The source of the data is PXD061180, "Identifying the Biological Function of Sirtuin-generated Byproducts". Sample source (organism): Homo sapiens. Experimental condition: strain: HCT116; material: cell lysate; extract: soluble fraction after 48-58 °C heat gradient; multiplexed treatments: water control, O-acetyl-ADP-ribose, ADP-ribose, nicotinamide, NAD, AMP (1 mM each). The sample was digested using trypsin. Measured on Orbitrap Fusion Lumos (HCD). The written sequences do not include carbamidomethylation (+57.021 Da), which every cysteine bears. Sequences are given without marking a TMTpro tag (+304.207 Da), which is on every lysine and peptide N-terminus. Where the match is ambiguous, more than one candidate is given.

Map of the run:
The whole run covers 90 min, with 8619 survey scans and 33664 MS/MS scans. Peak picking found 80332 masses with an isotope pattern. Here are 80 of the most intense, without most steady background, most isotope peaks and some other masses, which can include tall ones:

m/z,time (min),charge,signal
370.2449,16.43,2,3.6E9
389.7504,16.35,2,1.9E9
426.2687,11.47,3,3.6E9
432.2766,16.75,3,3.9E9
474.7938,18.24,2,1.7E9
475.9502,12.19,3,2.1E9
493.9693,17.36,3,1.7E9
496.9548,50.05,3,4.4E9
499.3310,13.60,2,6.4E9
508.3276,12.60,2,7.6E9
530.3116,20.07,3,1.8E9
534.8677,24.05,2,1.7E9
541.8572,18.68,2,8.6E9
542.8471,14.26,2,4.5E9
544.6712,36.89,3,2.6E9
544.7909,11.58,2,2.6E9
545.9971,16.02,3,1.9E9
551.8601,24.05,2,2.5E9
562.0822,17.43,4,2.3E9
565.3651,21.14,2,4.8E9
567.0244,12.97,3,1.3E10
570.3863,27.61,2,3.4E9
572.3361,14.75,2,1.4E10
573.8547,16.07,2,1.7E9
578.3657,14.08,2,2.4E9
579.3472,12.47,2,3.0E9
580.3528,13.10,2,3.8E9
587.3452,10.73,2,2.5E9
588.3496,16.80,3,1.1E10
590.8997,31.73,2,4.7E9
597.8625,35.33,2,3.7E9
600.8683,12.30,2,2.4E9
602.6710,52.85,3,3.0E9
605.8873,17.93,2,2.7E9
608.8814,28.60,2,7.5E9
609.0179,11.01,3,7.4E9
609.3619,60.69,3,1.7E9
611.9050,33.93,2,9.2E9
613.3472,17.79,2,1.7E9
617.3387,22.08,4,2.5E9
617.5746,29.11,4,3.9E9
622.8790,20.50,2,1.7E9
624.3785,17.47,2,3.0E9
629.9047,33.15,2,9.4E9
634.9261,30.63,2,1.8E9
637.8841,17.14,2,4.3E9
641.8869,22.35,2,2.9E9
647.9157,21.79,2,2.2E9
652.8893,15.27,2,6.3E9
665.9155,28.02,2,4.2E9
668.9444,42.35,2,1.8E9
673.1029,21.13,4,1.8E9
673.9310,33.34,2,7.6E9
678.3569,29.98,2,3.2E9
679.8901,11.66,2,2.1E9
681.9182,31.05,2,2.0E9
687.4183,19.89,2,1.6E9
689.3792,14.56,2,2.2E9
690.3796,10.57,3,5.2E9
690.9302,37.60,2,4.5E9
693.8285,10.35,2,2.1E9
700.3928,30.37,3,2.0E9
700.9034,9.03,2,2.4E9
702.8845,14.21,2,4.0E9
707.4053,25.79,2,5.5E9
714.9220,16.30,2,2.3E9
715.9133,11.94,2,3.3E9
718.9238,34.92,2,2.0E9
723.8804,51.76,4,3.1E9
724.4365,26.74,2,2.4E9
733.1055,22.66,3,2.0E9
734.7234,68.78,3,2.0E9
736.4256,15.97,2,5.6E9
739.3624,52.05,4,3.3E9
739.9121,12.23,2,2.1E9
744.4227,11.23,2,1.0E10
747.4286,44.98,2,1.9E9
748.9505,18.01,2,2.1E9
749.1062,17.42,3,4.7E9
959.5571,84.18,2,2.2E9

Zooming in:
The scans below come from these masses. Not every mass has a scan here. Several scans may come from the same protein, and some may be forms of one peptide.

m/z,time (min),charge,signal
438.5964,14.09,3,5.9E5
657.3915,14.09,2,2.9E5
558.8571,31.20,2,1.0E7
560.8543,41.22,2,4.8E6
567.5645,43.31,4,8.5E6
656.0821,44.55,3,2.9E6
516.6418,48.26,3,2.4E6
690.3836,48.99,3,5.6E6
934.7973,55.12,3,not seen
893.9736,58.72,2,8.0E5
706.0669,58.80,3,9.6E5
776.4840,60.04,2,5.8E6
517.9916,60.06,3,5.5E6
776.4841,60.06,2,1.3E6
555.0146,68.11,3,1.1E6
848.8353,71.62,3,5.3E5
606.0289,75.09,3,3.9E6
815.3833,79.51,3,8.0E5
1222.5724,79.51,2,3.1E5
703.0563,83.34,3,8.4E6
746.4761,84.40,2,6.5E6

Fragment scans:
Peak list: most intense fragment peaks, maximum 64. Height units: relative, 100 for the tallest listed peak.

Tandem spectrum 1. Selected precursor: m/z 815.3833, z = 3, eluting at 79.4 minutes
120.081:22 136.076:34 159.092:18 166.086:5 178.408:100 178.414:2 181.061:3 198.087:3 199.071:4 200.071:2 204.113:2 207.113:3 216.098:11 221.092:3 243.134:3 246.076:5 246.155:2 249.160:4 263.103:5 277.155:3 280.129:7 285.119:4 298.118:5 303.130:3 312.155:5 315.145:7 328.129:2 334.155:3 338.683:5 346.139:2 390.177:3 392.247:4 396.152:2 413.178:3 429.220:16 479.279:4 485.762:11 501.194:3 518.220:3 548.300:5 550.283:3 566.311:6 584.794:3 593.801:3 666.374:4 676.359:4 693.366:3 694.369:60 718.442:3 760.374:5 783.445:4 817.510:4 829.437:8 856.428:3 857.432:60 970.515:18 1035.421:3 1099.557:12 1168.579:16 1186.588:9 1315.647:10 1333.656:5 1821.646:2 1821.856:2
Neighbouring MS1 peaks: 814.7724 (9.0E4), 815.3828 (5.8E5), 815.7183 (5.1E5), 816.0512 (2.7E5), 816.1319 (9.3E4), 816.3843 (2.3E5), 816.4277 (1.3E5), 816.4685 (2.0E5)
Annotation: 120.08 (Imm-F); 136.08 (Imm-Y); 159.09 (Imm-W); 166.09 (y1); 198.09 (int SQ-18); 216.10 (int SQ); 243.13 (int IE); 249.16 (int YI-28); 263.10 (y2-17); 277.16 (int YI); 280.13 (y2); 285.12 (int SSQ-18); 303.13 (int SSQ); 315.15 (int WQ); 334.16 (int FW); 390.18 (y3-18); 392.25 (b1); 479.28 (b2); 548.30 (b3-18); 566.31 (b3); 666.37 (a4); 676.36 (b4-18); 694.37 (b4); 829.44 (a5); 857.43 (b5); 970.52 (b6); 1099.56 (b7); 1168.58 (b8-18); 1186.59 (b8); 1315.65 (b9-18); 1333.66 (b9); 1821.86 (b13)
Rank 1: SSSQYIESFWQSSQSQNF (high)

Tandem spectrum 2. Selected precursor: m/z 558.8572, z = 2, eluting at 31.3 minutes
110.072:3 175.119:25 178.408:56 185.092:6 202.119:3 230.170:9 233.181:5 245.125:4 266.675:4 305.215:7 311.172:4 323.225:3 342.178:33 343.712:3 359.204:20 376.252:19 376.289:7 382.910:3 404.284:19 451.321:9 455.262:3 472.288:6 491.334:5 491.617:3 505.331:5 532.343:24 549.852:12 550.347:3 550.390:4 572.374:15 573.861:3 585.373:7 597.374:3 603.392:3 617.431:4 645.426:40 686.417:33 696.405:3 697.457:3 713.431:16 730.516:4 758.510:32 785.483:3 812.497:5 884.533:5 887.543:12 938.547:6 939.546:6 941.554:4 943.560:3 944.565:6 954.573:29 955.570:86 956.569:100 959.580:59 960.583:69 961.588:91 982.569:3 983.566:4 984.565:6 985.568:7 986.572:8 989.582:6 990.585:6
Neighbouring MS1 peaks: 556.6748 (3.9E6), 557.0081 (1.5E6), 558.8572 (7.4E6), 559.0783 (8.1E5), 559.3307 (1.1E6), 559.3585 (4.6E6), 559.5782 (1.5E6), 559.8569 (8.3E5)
Annotation: 175.12 (y1); 245.13 (y2-17); 305.22 (tag ion); 342.18 (y3-17); 359.20 (y3); 376.29 (a1); 404.28 (b1); 455.26 (y4-17); 472.29 (y4); 532.34 (b2); 549.85 (precursor-18^2); 550.35 (precursor-17^2); 585.37 (y5); 617.43 (a3); 645.43 (b3); 696.41 (y6-17); 713.43 (y6); 730.52 (a4); 758.51 (b4)
Rank 1: VQLLPSR (high)

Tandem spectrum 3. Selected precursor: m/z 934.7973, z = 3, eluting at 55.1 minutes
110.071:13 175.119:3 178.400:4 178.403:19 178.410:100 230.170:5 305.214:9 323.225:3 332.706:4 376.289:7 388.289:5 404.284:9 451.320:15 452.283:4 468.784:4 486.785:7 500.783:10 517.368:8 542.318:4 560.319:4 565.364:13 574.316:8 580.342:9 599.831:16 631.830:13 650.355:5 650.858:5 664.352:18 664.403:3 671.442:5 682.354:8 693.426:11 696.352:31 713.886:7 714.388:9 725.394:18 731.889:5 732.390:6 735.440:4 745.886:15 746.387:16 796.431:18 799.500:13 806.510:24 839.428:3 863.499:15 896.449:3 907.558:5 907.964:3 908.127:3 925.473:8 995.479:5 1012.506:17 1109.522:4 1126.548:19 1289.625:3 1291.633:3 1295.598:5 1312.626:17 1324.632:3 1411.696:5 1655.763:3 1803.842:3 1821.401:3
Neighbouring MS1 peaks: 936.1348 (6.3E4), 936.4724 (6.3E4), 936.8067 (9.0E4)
Annotation: 110.07 (Imm-H); 305.21 (tag ion); 376.29 (a1); 404.28 (b1); 451.32 (y1); 500.78 (b6^2); 517.37 (b2); 565.36 (y2); 574.32 (b7^2); 631.83 (b8^2); 664.40 (b3); 671.44 (b4-64); 696.35 (b9^2); 725.39 (y3); 735.44 (b4); 745.89 (b10^2); 746.39 (b10^2 iso1); 796.43 (y4); 799.50 (b5-64); 863.50 (b5); 925.47 (y5); 995.48 (y6-17); 1012.51 (y6); 1109.52 (y7-17); 1126.55 (y7); 1295.60 (y8-17); 1312.63 (y8); 1411.70 (y9); 1655.76 (y11)
Rank 1: VLM(+15.99)AQHFDEVWNSEACNK (high)

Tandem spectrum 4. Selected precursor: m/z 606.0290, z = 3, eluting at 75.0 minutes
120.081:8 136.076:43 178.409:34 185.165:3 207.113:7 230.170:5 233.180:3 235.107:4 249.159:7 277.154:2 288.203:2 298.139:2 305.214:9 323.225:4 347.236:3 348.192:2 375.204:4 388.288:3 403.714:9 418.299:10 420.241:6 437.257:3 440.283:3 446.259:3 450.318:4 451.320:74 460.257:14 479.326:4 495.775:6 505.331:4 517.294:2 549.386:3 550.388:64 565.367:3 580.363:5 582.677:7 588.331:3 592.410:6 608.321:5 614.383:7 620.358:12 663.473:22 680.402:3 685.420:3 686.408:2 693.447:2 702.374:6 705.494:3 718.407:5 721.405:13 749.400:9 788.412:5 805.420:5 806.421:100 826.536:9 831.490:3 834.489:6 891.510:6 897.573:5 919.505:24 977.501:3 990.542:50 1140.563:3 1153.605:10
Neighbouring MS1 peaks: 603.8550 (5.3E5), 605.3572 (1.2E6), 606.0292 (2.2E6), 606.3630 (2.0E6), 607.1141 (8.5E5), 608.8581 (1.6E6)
Annotation: 136.08 (Imm-Y); 207.11 (int AY-28); 235.11 (int AY); 249.16 (int YL-28); 277.15 (int YL); 305.21 (tag ion); 348.19 (int IAY); 418.30 (b1); 451.32 (y1); 505.33 (b2); 550.39 (y2); 620.36 (b3); 663.47 (y3); 721.41 (a4); 749.40 (b4); 788.41 (b5-18); 806.42 (b5); 826.54 (y4); 891.51 (a6); 897.57 (y5); 919.51 (b6); 990.54 (b7); 1153.61 (b8)
Rank 1: ISDEGIAYLVK (high)
Another precursor seems to contribute: DPANFQYPAESVLAYK, charge 4, m/z 606.08; its peaks: 517.29 (b2); 588.33 (b3); 614.38 (y2); 685.42 (y3); 702.37 (b4); 977.50 (b6); 1140.56 (b7)

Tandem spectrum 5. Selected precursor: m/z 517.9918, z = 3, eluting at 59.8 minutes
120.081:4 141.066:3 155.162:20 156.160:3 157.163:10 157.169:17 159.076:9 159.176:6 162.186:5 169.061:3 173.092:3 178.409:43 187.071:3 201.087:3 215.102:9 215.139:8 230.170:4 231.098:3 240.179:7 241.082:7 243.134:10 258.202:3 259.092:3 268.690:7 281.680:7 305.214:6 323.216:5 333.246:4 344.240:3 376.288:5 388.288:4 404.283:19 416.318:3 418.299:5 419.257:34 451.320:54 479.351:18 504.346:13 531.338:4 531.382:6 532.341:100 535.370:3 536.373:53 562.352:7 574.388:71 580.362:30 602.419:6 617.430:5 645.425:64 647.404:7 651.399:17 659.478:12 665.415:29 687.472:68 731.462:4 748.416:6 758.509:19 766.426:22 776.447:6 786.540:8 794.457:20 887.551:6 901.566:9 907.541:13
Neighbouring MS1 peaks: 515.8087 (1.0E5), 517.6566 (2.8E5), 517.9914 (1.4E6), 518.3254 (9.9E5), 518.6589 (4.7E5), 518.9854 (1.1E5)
Annotation: 281.68 (y2-18^2); 305.21 (tag ion); 376.29 (a1); 404.28 (b1); 451.32 (y1); 562.35 (y2-18); 574.39 (b3); 580.36 (y2); 651.40 (y3); 659.48 (a4); 687.47 (b4); 748.42 (y4-18); 766.43 (y4); 786.54 (b5); 901.57 (b6)
Rank 1: VIGLVDAEK (high)

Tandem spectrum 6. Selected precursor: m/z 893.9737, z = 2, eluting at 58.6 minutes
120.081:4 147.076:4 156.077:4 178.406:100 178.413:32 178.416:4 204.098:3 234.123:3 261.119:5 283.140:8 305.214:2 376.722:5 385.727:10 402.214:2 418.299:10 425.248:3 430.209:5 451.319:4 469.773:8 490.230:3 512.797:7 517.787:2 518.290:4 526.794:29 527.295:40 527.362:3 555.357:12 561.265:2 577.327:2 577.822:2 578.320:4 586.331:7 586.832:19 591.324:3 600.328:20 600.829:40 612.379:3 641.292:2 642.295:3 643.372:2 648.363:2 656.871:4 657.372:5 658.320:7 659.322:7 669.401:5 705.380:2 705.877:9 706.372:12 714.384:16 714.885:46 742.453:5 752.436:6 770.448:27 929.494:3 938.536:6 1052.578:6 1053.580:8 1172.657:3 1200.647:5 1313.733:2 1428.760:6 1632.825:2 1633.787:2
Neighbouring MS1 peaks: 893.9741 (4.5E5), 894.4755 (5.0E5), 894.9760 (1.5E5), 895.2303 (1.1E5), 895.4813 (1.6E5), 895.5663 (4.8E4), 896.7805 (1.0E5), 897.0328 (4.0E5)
Annotation: 120.08 (Imm-F); 147.08 (y2); 204.10 (y3); 261.12 (y4); 283.14 (int PAN); 305.21 (tag ion); 418.30 (b1); 430.21 (int PANF); 490.23 (int NFLD); 517.79 (b8-18^2); 526.79 (b8^2); 527.36 (a2); 555.36 (b2); 591.32 (b9-18^2); 600.33 (b9^2); 612.38 (b3); 648.36 (b10-17^2); 656.87 (b10^2); 657.37 (b10^2 iso1); 658.32 (int PANFLD); 669.40 (b4); 705.38 (b11-18^2); 705.88 (b11-17^2); 706.37 (b11-17^2 iso1); 714.38 (b11^2); 742.45 (a5); 752.44 (b5-18); 770.45 (b5); 938.54 (b7); 1052.58 (b8); 1053.58 (b8 iso1)
Rank 1: LHGGTPANFLDVGGGA (high)

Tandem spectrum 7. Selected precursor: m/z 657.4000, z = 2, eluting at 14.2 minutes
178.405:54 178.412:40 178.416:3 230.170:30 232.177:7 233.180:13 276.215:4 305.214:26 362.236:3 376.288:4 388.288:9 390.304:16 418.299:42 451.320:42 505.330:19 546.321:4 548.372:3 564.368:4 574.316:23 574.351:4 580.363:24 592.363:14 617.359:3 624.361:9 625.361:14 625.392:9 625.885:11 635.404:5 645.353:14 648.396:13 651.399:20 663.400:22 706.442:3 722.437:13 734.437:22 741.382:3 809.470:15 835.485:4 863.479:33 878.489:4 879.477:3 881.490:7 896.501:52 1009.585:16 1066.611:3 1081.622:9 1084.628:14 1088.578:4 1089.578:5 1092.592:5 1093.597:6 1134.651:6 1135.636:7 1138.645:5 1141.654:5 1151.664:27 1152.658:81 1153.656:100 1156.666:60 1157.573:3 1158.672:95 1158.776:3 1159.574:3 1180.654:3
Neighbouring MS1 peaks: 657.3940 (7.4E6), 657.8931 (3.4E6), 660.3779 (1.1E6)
Annotation: 305.21 (tag ion); 390.30 (a1); 418.30 (b1); 451.32 (y1); 505.33 (b2); 564.37 (a3); 574.35 (b3-18); 580.36 (y2); 592.36 (b3); 635.40 (a4); 648.40 (precursor-18^2); 651.40 (y3); 663.40 (b4); 706.44 (a5); 722.44 (y4); 734.44 (b5); 809.47 (y5); 835.49 (a6); 863.48 (b6); 878.49 (y6-18); 879.48 (y6-17); 896.50 (y6)
Rank 1: LSSAAEK (high)

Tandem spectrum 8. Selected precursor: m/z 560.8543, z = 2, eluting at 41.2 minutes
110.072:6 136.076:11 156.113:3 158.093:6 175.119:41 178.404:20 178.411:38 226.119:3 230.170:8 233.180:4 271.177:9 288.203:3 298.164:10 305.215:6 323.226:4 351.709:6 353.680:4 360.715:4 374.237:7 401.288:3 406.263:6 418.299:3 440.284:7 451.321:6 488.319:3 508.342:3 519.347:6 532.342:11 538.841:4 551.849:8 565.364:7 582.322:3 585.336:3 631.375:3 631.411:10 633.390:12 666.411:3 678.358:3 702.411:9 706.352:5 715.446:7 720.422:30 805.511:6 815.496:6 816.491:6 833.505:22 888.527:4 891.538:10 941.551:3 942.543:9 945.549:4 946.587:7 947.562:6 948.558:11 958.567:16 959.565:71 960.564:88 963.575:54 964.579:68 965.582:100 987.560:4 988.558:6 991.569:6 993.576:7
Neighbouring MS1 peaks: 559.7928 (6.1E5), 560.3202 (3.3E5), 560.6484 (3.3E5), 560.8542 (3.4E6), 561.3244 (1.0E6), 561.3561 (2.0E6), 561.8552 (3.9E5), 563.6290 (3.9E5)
Annotation: 158.09 (y1-17); 175.12 (y1); 271.18 (y2-17); 288.20 (y2); 305.22 (tag ion); 401.29 (y3); 406.26 (b1); 488.32 (y4); 519.35 (b2); 551.85 (precursor-18^2); 585.34 (y5-17); 633.39 (b3); 702.41 (b4-18); 715.45 (y6); 720.42 (b4); 805.51 (a5); 815.50 (b5-18); 833.51 (b5); 946.59 (b6)
Rank 1: TLNSLLR (high)

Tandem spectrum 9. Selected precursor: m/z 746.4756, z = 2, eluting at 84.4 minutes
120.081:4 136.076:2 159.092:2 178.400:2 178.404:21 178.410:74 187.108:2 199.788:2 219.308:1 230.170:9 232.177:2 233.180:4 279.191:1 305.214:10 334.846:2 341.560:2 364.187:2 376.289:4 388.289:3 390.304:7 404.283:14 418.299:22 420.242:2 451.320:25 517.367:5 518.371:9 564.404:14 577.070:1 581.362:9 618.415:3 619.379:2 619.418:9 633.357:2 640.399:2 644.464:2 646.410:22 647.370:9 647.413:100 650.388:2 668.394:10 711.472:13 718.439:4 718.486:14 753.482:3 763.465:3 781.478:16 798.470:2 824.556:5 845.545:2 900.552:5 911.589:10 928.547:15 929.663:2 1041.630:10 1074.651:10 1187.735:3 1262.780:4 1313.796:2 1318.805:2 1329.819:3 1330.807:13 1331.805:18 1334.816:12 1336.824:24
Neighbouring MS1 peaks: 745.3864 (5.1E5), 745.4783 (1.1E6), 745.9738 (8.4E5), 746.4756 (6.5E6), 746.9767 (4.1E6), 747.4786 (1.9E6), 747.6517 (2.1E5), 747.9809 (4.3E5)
Annotation: 120.08 (Imm-F); 136.08 (Imm-Y); 305.21 (tag ion); 364.19 (int YSL); 390.30 (a1); 418.30 (b1); 451.32 (y1); 564.40 (y2); 581.36 (b2); 640.40 (a3); 650.39 (b3-18); 668.39 (b3); 711.47 (y3); 753.48 (a4); 763.47 (b4-18); 781.48 (b4); 824.56 (y4); 900.55 (a5); 911.59 (y5); 928.55 (b5); 1041.63 (b6); 1074.65 (y6)
Rank 1: LYSLFLK (fairly high) or LYSIFIK (very low)
I/L variants: identical fragment masses.

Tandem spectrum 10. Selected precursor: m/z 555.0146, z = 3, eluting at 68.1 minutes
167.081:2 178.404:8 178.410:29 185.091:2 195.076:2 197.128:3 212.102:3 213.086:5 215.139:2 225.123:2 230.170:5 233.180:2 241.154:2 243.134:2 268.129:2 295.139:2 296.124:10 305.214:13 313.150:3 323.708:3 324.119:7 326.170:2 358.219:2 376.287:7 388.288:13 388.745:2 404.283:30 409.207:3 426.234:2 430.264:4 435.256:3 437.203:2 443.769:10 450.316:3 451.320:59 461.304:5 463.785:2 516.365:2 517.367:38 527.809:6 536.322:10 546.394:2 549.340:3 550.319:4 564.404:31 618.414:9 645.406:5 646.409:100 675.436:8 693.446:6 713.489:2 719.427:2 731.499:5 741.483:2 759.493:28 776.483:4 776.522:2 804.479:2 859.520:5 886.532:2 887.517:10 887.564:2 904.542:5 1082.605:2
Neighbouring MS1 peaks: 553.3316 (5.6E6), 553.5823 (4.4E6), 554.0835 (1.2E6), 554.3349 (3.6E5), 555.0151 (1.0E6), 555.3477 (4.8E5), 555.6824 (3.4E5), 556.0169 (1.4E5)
Annotation: 185.09 (int T(-18.01)E-28); 195.08 (int T(-18.01)E-18); 212.10 (int QT(-18.01)); 213.09 (int T(-18.01)E); 215.14 (int LE-28); 225.12 (int LE-18); 243.13 (int LE); 305.21 (tag ion); 326.17 (int T(-18.01)EL); 376.29 (a1); 388.75 (y4^2); 404.28 (b1); 443.77 (y5-18^2); 451.32 (y1); 517.37 (b2); 546.39 (y2-18); 549.34 (precursor-17^3); 564.40 (y2); 618.41 (a3); 646.41 (b3); 675.44 (y3-18); 693.45 (y3); 731.50 (a4); 741.48 (b4-18); 759.49 (b4); 776.48 (y4); 886.53 (y5-18); 887.52 (y5-17); 904.54 (y5); 1082.61 (b7-17)
Rank 1: VLELQT(-18.01)ELK (fairly high)

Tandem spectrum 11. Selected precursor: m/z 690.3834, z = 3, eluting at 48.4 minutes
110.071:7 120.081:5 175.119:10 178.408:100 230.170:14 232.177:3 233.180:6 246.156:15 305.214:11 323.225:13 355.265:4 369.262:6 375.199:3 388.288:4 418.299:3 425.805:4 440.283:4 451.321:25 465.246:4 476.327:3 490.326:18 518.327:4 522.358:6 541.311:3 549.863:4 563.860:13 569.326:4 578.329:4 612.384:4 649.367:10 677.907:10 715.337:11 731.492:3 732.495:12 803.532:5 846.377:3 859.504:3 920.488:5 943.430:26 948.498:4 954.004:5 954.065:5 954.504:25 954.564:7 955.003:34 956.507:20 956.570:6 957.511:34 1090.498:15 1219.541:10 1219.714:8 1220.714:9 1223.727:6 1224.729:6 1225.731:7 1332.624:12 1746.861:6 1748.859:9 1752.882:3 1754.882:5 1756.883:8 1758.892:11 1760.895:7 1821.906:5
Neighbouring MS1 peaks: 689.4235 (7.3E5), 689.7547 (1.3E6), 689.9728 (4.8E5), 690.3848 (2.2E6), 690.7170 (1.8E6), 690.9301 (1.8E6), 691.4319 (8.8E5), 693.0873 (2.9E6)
Annotation: 120.08 (Imm-F); 175.12 (y1); 246.16 (y2); 305.21 (tag ion); 369.26 (b1^2); 375.20 (y3); 425.81 (b2^2); 490.33 (b3^2); 563.86 (b4^2); 612.38 (b5^2); 677.91 (b6^2); 715.34 (y6); 846.38 (y7); 943.43 (y8); 1090.50 (y9); 1219.54 (y10); 1332.62 (y11)
Rank 1: KIEFPMPNEEAR (high)

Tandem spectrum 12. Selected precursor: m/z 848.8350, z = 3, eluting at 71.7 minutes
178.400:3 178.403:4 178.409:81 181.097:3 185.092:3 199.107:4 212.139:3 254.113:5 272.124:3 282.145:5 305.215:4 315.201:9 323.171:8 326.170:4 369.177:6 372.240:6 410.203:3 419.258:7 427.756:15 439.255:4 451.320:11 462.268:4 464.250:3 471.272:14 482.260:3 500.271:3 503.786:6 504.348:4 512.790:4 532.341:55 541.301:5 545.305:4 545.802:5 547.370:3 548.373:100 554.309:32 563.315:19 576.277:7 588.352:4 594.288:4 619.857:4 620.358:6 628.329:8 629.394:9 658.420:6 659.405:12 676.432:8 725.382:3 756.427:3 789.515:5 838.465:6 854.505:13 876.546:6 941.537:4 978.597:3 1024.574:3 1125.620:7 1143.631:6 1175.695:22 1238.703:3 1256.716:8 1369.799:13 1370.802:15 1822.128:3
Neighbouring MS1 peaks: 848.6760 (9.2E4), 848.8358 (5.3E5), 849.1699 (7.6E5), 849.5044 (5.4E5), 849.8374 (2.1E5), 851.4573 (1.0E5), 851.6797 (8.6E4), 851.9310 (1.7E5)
Annotation: 181.10 (int PT-18); 199.11 (int PT); 305.22 (tag ion); 323.17 (int PPQ); 410.20 (int PPQS); 419.26 (b1); 451.32 (y1); 500.27 (int PTTSL); 504.35 (a2); 532.34 (b2); 548.37 (y2); 588.35 (y8^2); 628.33 (int PQSTTL); 629.39 (b3); 658.42 (y3-18); 659.41 (y3-17); 676.43 (y3); 789.52 (y4); 854.51 (b5); 876.55 (y5); 941.54 (b6); 1024.57 (b7-18); 1125.62 (b8-18); 1143.63 (b8); 1175.70 (y8); 1238.70 (b9-18); 1256.72 (b9); 1369.80 (b10); 1370.80 (b10 iso1)
Rank 1: NLPPQSTTLLPTTSLQPK (high)

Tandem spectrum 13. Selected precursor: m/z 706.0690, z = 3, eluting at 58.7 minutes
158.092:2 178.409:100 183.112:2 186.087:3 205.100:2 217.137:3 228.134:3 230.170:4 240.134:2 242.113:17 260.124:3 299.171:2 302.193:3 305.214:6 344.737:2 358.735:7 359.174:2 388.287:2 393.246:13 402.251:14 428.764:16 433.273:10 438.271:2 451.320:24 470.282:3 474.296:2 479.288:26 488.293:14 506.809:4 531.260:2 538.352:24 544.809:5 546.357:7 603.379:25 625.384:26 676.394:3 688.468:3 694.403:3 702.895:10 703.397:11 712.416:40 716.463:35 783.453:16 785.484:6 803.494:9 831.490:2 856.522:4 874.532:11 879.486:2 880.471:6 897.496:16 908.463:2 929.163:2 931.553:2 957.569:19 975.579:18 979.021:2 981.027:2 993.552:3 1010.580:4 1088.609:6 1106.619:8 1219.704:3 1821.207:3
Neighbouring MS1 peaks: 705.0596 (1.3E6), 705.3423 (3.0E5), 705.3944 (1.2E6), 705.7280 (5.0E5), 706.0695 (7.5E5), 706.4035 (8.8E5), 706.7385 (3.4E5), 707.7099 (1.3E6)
Annotation: 158.09 (int NA-28); 186.09 (int NA); 228.13 (int LN); 242.11 (int SAT-18); 260.12 (int SAT); 299.17 (int LNA); 305.21 (tag ion); 359.17 (int MLN); 433.27 (b1); 451.32 (y1); 538.35 (y2); 546.36 (b2); 603.38 (b3); 625.38 (y3); 688.47 (a4); 694.40 (y4-18); 712.42 (y4); 716.46 (b4); 783.45 (y5); 785.48 (b5-18); 803.49 (b5); 856.52 (b6-18); 874.53 (b6); 879.49 (y6-18); 880.47 (y6-17); 897.50 (y6); 957.57 (b7-18); 975.58 (b7); 993.55 (y7-17); 1010.58 (y7); 1088.61 (b8-18); 1106.62 (b8); 1219.70 (b9)
Rank 1: QLGISATMLNASSSK (high)

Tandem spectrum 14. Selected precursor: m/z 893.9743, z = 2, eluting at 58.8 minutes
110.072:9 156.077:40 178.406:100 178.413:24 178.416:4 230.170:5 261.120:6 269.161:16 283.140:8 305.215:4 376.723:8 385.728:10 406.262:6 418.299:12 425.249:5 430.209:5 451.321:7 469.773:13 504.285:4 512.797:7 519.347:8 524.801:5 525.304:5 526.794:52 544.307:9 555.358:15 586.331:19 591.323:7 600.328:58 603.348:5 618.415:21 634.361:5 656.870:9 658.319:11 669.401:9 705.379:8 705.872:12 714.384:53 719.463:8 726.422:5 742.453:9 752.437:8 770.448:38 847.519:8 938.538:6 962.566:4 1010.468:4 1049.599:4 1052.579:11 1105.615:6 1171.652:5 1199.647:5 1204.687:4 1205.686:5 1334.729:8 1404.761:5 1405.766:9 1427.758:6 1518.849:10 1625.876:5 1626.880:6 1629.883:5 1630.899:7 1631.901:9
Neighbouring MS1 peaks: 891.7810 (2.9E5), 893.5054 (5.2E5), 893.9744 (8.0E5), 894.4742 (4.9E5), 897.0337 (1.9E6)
Same precursor as scan 6 and at about the same time. The peaks in common include scan 6's b5, b7, b8, b8^2, b9^2, b10^2, b11^2 and y4.
Annotation: 110.07 (Imm-H); 261.12 (y4); 283.14 (int PAN); 305.22 (tag ion); 418.30 (b1); 430.21 (int PANF); 526.79 (b8^2); 555.36 (b2); 591.32 (b9-18^2); 600.33 (b9^2); 656.87 (b10^2); 658.32 (int PANFLD); 669.40 (b4); 705.38 (b11-18^2); 705.87 (b11-17^2); 714.38 (b11^2); 742.45 (a5); 752.44 (b5-18); 770.45 (b5); 938.54 (b7); 1052.58 (b8); 1171.65 (a9); 1199.65 (b9); 1427.76 (b11)
Rank 1: LHGGTPANFLDVGGGA (high)

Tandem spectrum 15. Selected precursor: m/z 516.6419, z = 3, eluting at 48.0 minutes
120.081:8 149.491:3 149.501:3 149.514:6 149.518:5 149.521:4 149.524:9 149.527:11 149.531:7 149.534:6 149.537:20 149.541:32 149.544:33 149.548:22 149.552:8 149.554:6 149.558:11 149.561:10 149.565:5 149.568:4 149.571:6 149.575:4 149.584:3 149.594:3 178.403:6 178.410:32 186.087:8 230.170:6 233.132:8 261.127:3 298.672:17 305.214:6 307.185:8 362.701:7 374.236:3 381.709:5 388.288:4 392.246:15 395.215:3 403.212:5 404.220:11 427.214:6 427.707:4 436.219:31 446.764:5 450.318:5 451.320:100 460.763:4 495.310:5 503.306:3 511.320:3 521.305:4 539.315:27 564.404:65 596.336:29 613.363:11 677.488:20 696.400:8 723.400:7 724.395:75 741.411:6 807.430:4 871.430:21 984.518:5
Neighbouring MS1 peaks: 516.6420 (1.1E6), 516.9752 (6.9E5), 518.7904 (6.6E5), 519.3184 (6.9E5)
Annotation: 120.08 (Imm-F); 186.09 (int GQ); 233.13 (int M(+15.99)L-28); 261.13 (int M(+15.99)L); 305.21 (tag ion); 392.25 (b1); 451.32 (y1); 495.31 (precursor-64^3); 511.32 (a2); 521.31 (b2-18); 539.32 (b2); 564.40 (y2); 596.34 (b3); 677.49 (y3); 696.40 (a4); 724.40 (b4); 807.43 (b5-64); 871.43 (b5); 984.52 (b6)
Rank 1: SFGQM(+15.99)LLK (high)

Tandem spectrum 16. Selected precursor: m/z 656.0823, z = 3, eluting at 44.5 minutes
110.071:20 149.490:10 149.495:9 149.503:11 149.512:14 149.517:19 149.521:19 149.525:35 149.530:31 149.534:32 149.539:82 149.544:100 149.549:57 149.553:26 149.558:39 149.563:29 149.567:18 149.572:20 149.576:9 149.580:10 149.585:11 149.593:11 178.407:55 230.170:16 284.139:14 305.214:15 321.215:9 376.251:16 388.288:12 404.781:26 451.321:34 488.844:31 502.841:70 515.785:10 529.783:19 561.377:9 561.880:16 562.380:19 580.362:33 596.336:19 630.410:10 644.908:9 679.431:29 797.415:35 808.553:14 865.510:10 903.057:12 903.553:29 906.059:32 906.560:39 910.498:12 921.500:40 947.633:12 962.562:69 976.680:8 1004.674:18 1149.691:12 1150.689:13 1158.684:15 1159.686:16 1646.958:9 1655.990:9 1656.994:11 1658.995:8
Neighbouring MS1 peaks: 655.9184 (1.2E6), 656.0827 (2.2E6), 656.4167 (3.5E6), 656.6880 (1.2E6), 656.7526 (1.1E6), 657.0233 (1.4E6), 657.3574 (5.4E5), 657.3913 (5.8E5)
Annotation: 305.21 (tag ion); 376.25 (b1); 404.78 (b2^2); 451.32 (y1); 502.84 (b4^2); 580.36 (y2); 679.43 (y3); 808.55 (b2); 865.51 (y4); 962.56 (y5); 976.68 (a4); 1004.67 (b4); 1158.68 (y7); 1159.69 (y7 iso1)
Rank 1: AKPVPWVEK (high)

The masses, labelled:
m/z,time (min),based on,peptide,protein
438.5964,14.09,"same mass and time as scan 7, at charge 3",LSSAAEK,C6orf132
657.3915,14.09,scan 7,LSSAAEK,C6orf132
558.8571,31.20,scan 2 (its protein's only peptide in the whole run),VQLLPSR,POM121 (or a close relative) (rests on one peptide)
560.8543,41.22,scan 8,TLNSLLR,BICD2
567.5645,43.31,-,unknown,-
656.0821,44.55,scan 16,AKPVPWVEK,RFC4
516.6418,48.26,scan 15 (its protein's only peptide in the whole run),SFGQM(+15.99)LLK,ZW10 (rests on one peptide)
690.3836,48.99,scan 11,KIEFPMPNEEAR,PSMC3
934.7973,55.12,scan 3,VLM(+15.99)AQHFDEVWNSEACNK,RECQL
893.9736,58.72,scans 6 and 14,LHGGTPANFLDVGGGA,SUCLA2
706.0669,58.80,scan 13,QLGISATMLNASSSK,RECQL
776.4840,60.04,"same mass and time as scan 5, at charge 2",VIGLVDAEK,PSMC3
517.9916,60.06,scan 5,VIGLVDAEK,PSMC3
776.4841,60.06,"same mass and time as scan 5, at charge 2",VIGLVDAEK,PSMC3
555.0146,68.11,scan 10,VLELQT(-18.01)ELK,BICD2
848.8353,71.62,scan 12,NLPPQSTTLLPTTSLQPK,C6orf132
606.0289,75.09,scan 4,ISDEGIAYLVK,RFC4
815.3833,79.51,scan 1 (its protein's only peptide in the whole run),SSSQYIESFWQSSQSQNF,TOR1AIP1 (rests on one peptide)
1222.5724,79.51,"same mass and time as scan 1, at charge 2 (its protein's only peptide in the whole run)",SSSQYIESFWQSSQSQNF,TOR1AIP1 (rests on one peptide)
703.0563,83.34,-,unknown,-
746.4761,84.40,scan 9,LYSLFLK,SUCLA2 (or a close relative)

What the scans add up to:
- Scans 3 and 13: 2 peptides of ATP-dependent DNA helicase Q1 (RECQL, P46063). These scans cover residues 153-167 and 456-473 of its 649 residues.
- Scans 4 and 16: 2 peptides of Replication factor C subunit 4 (RFC4, P35249). These scans cover residues 35-43 and 222-232 of its 363 residues.
- Scans 5 and 11: 2 peptides of 26S proteasome regulatory subunit 6A (PSMC3, P17980). These scans cover residues 136-144 and 351-362 of its 439 residues.
- Scans 6, 9 and 14: 2 peptides of Succinate--CoA ligase [ADP-forming] subunit beta, mitochondrial (SUCLA2, Q9P2R7). These scans cover residues 243-249 and 337-352 of its 463 residues. 1 of the peptides could also come from a close relative.
- Scans 7 and 12: 2 peptides of Uncharacterized protein C6orf132 (C6orf132, Q5T0Z8). These scans cover residues 574-580 and 617-634 of its 1188 residues.
- Scans 8 and 10: 2 peptides of Protein bicaudal D homolog 2 (BICD2, Q8TD16). These scans cover residues 118-126 and 777-783 of its 824 residues.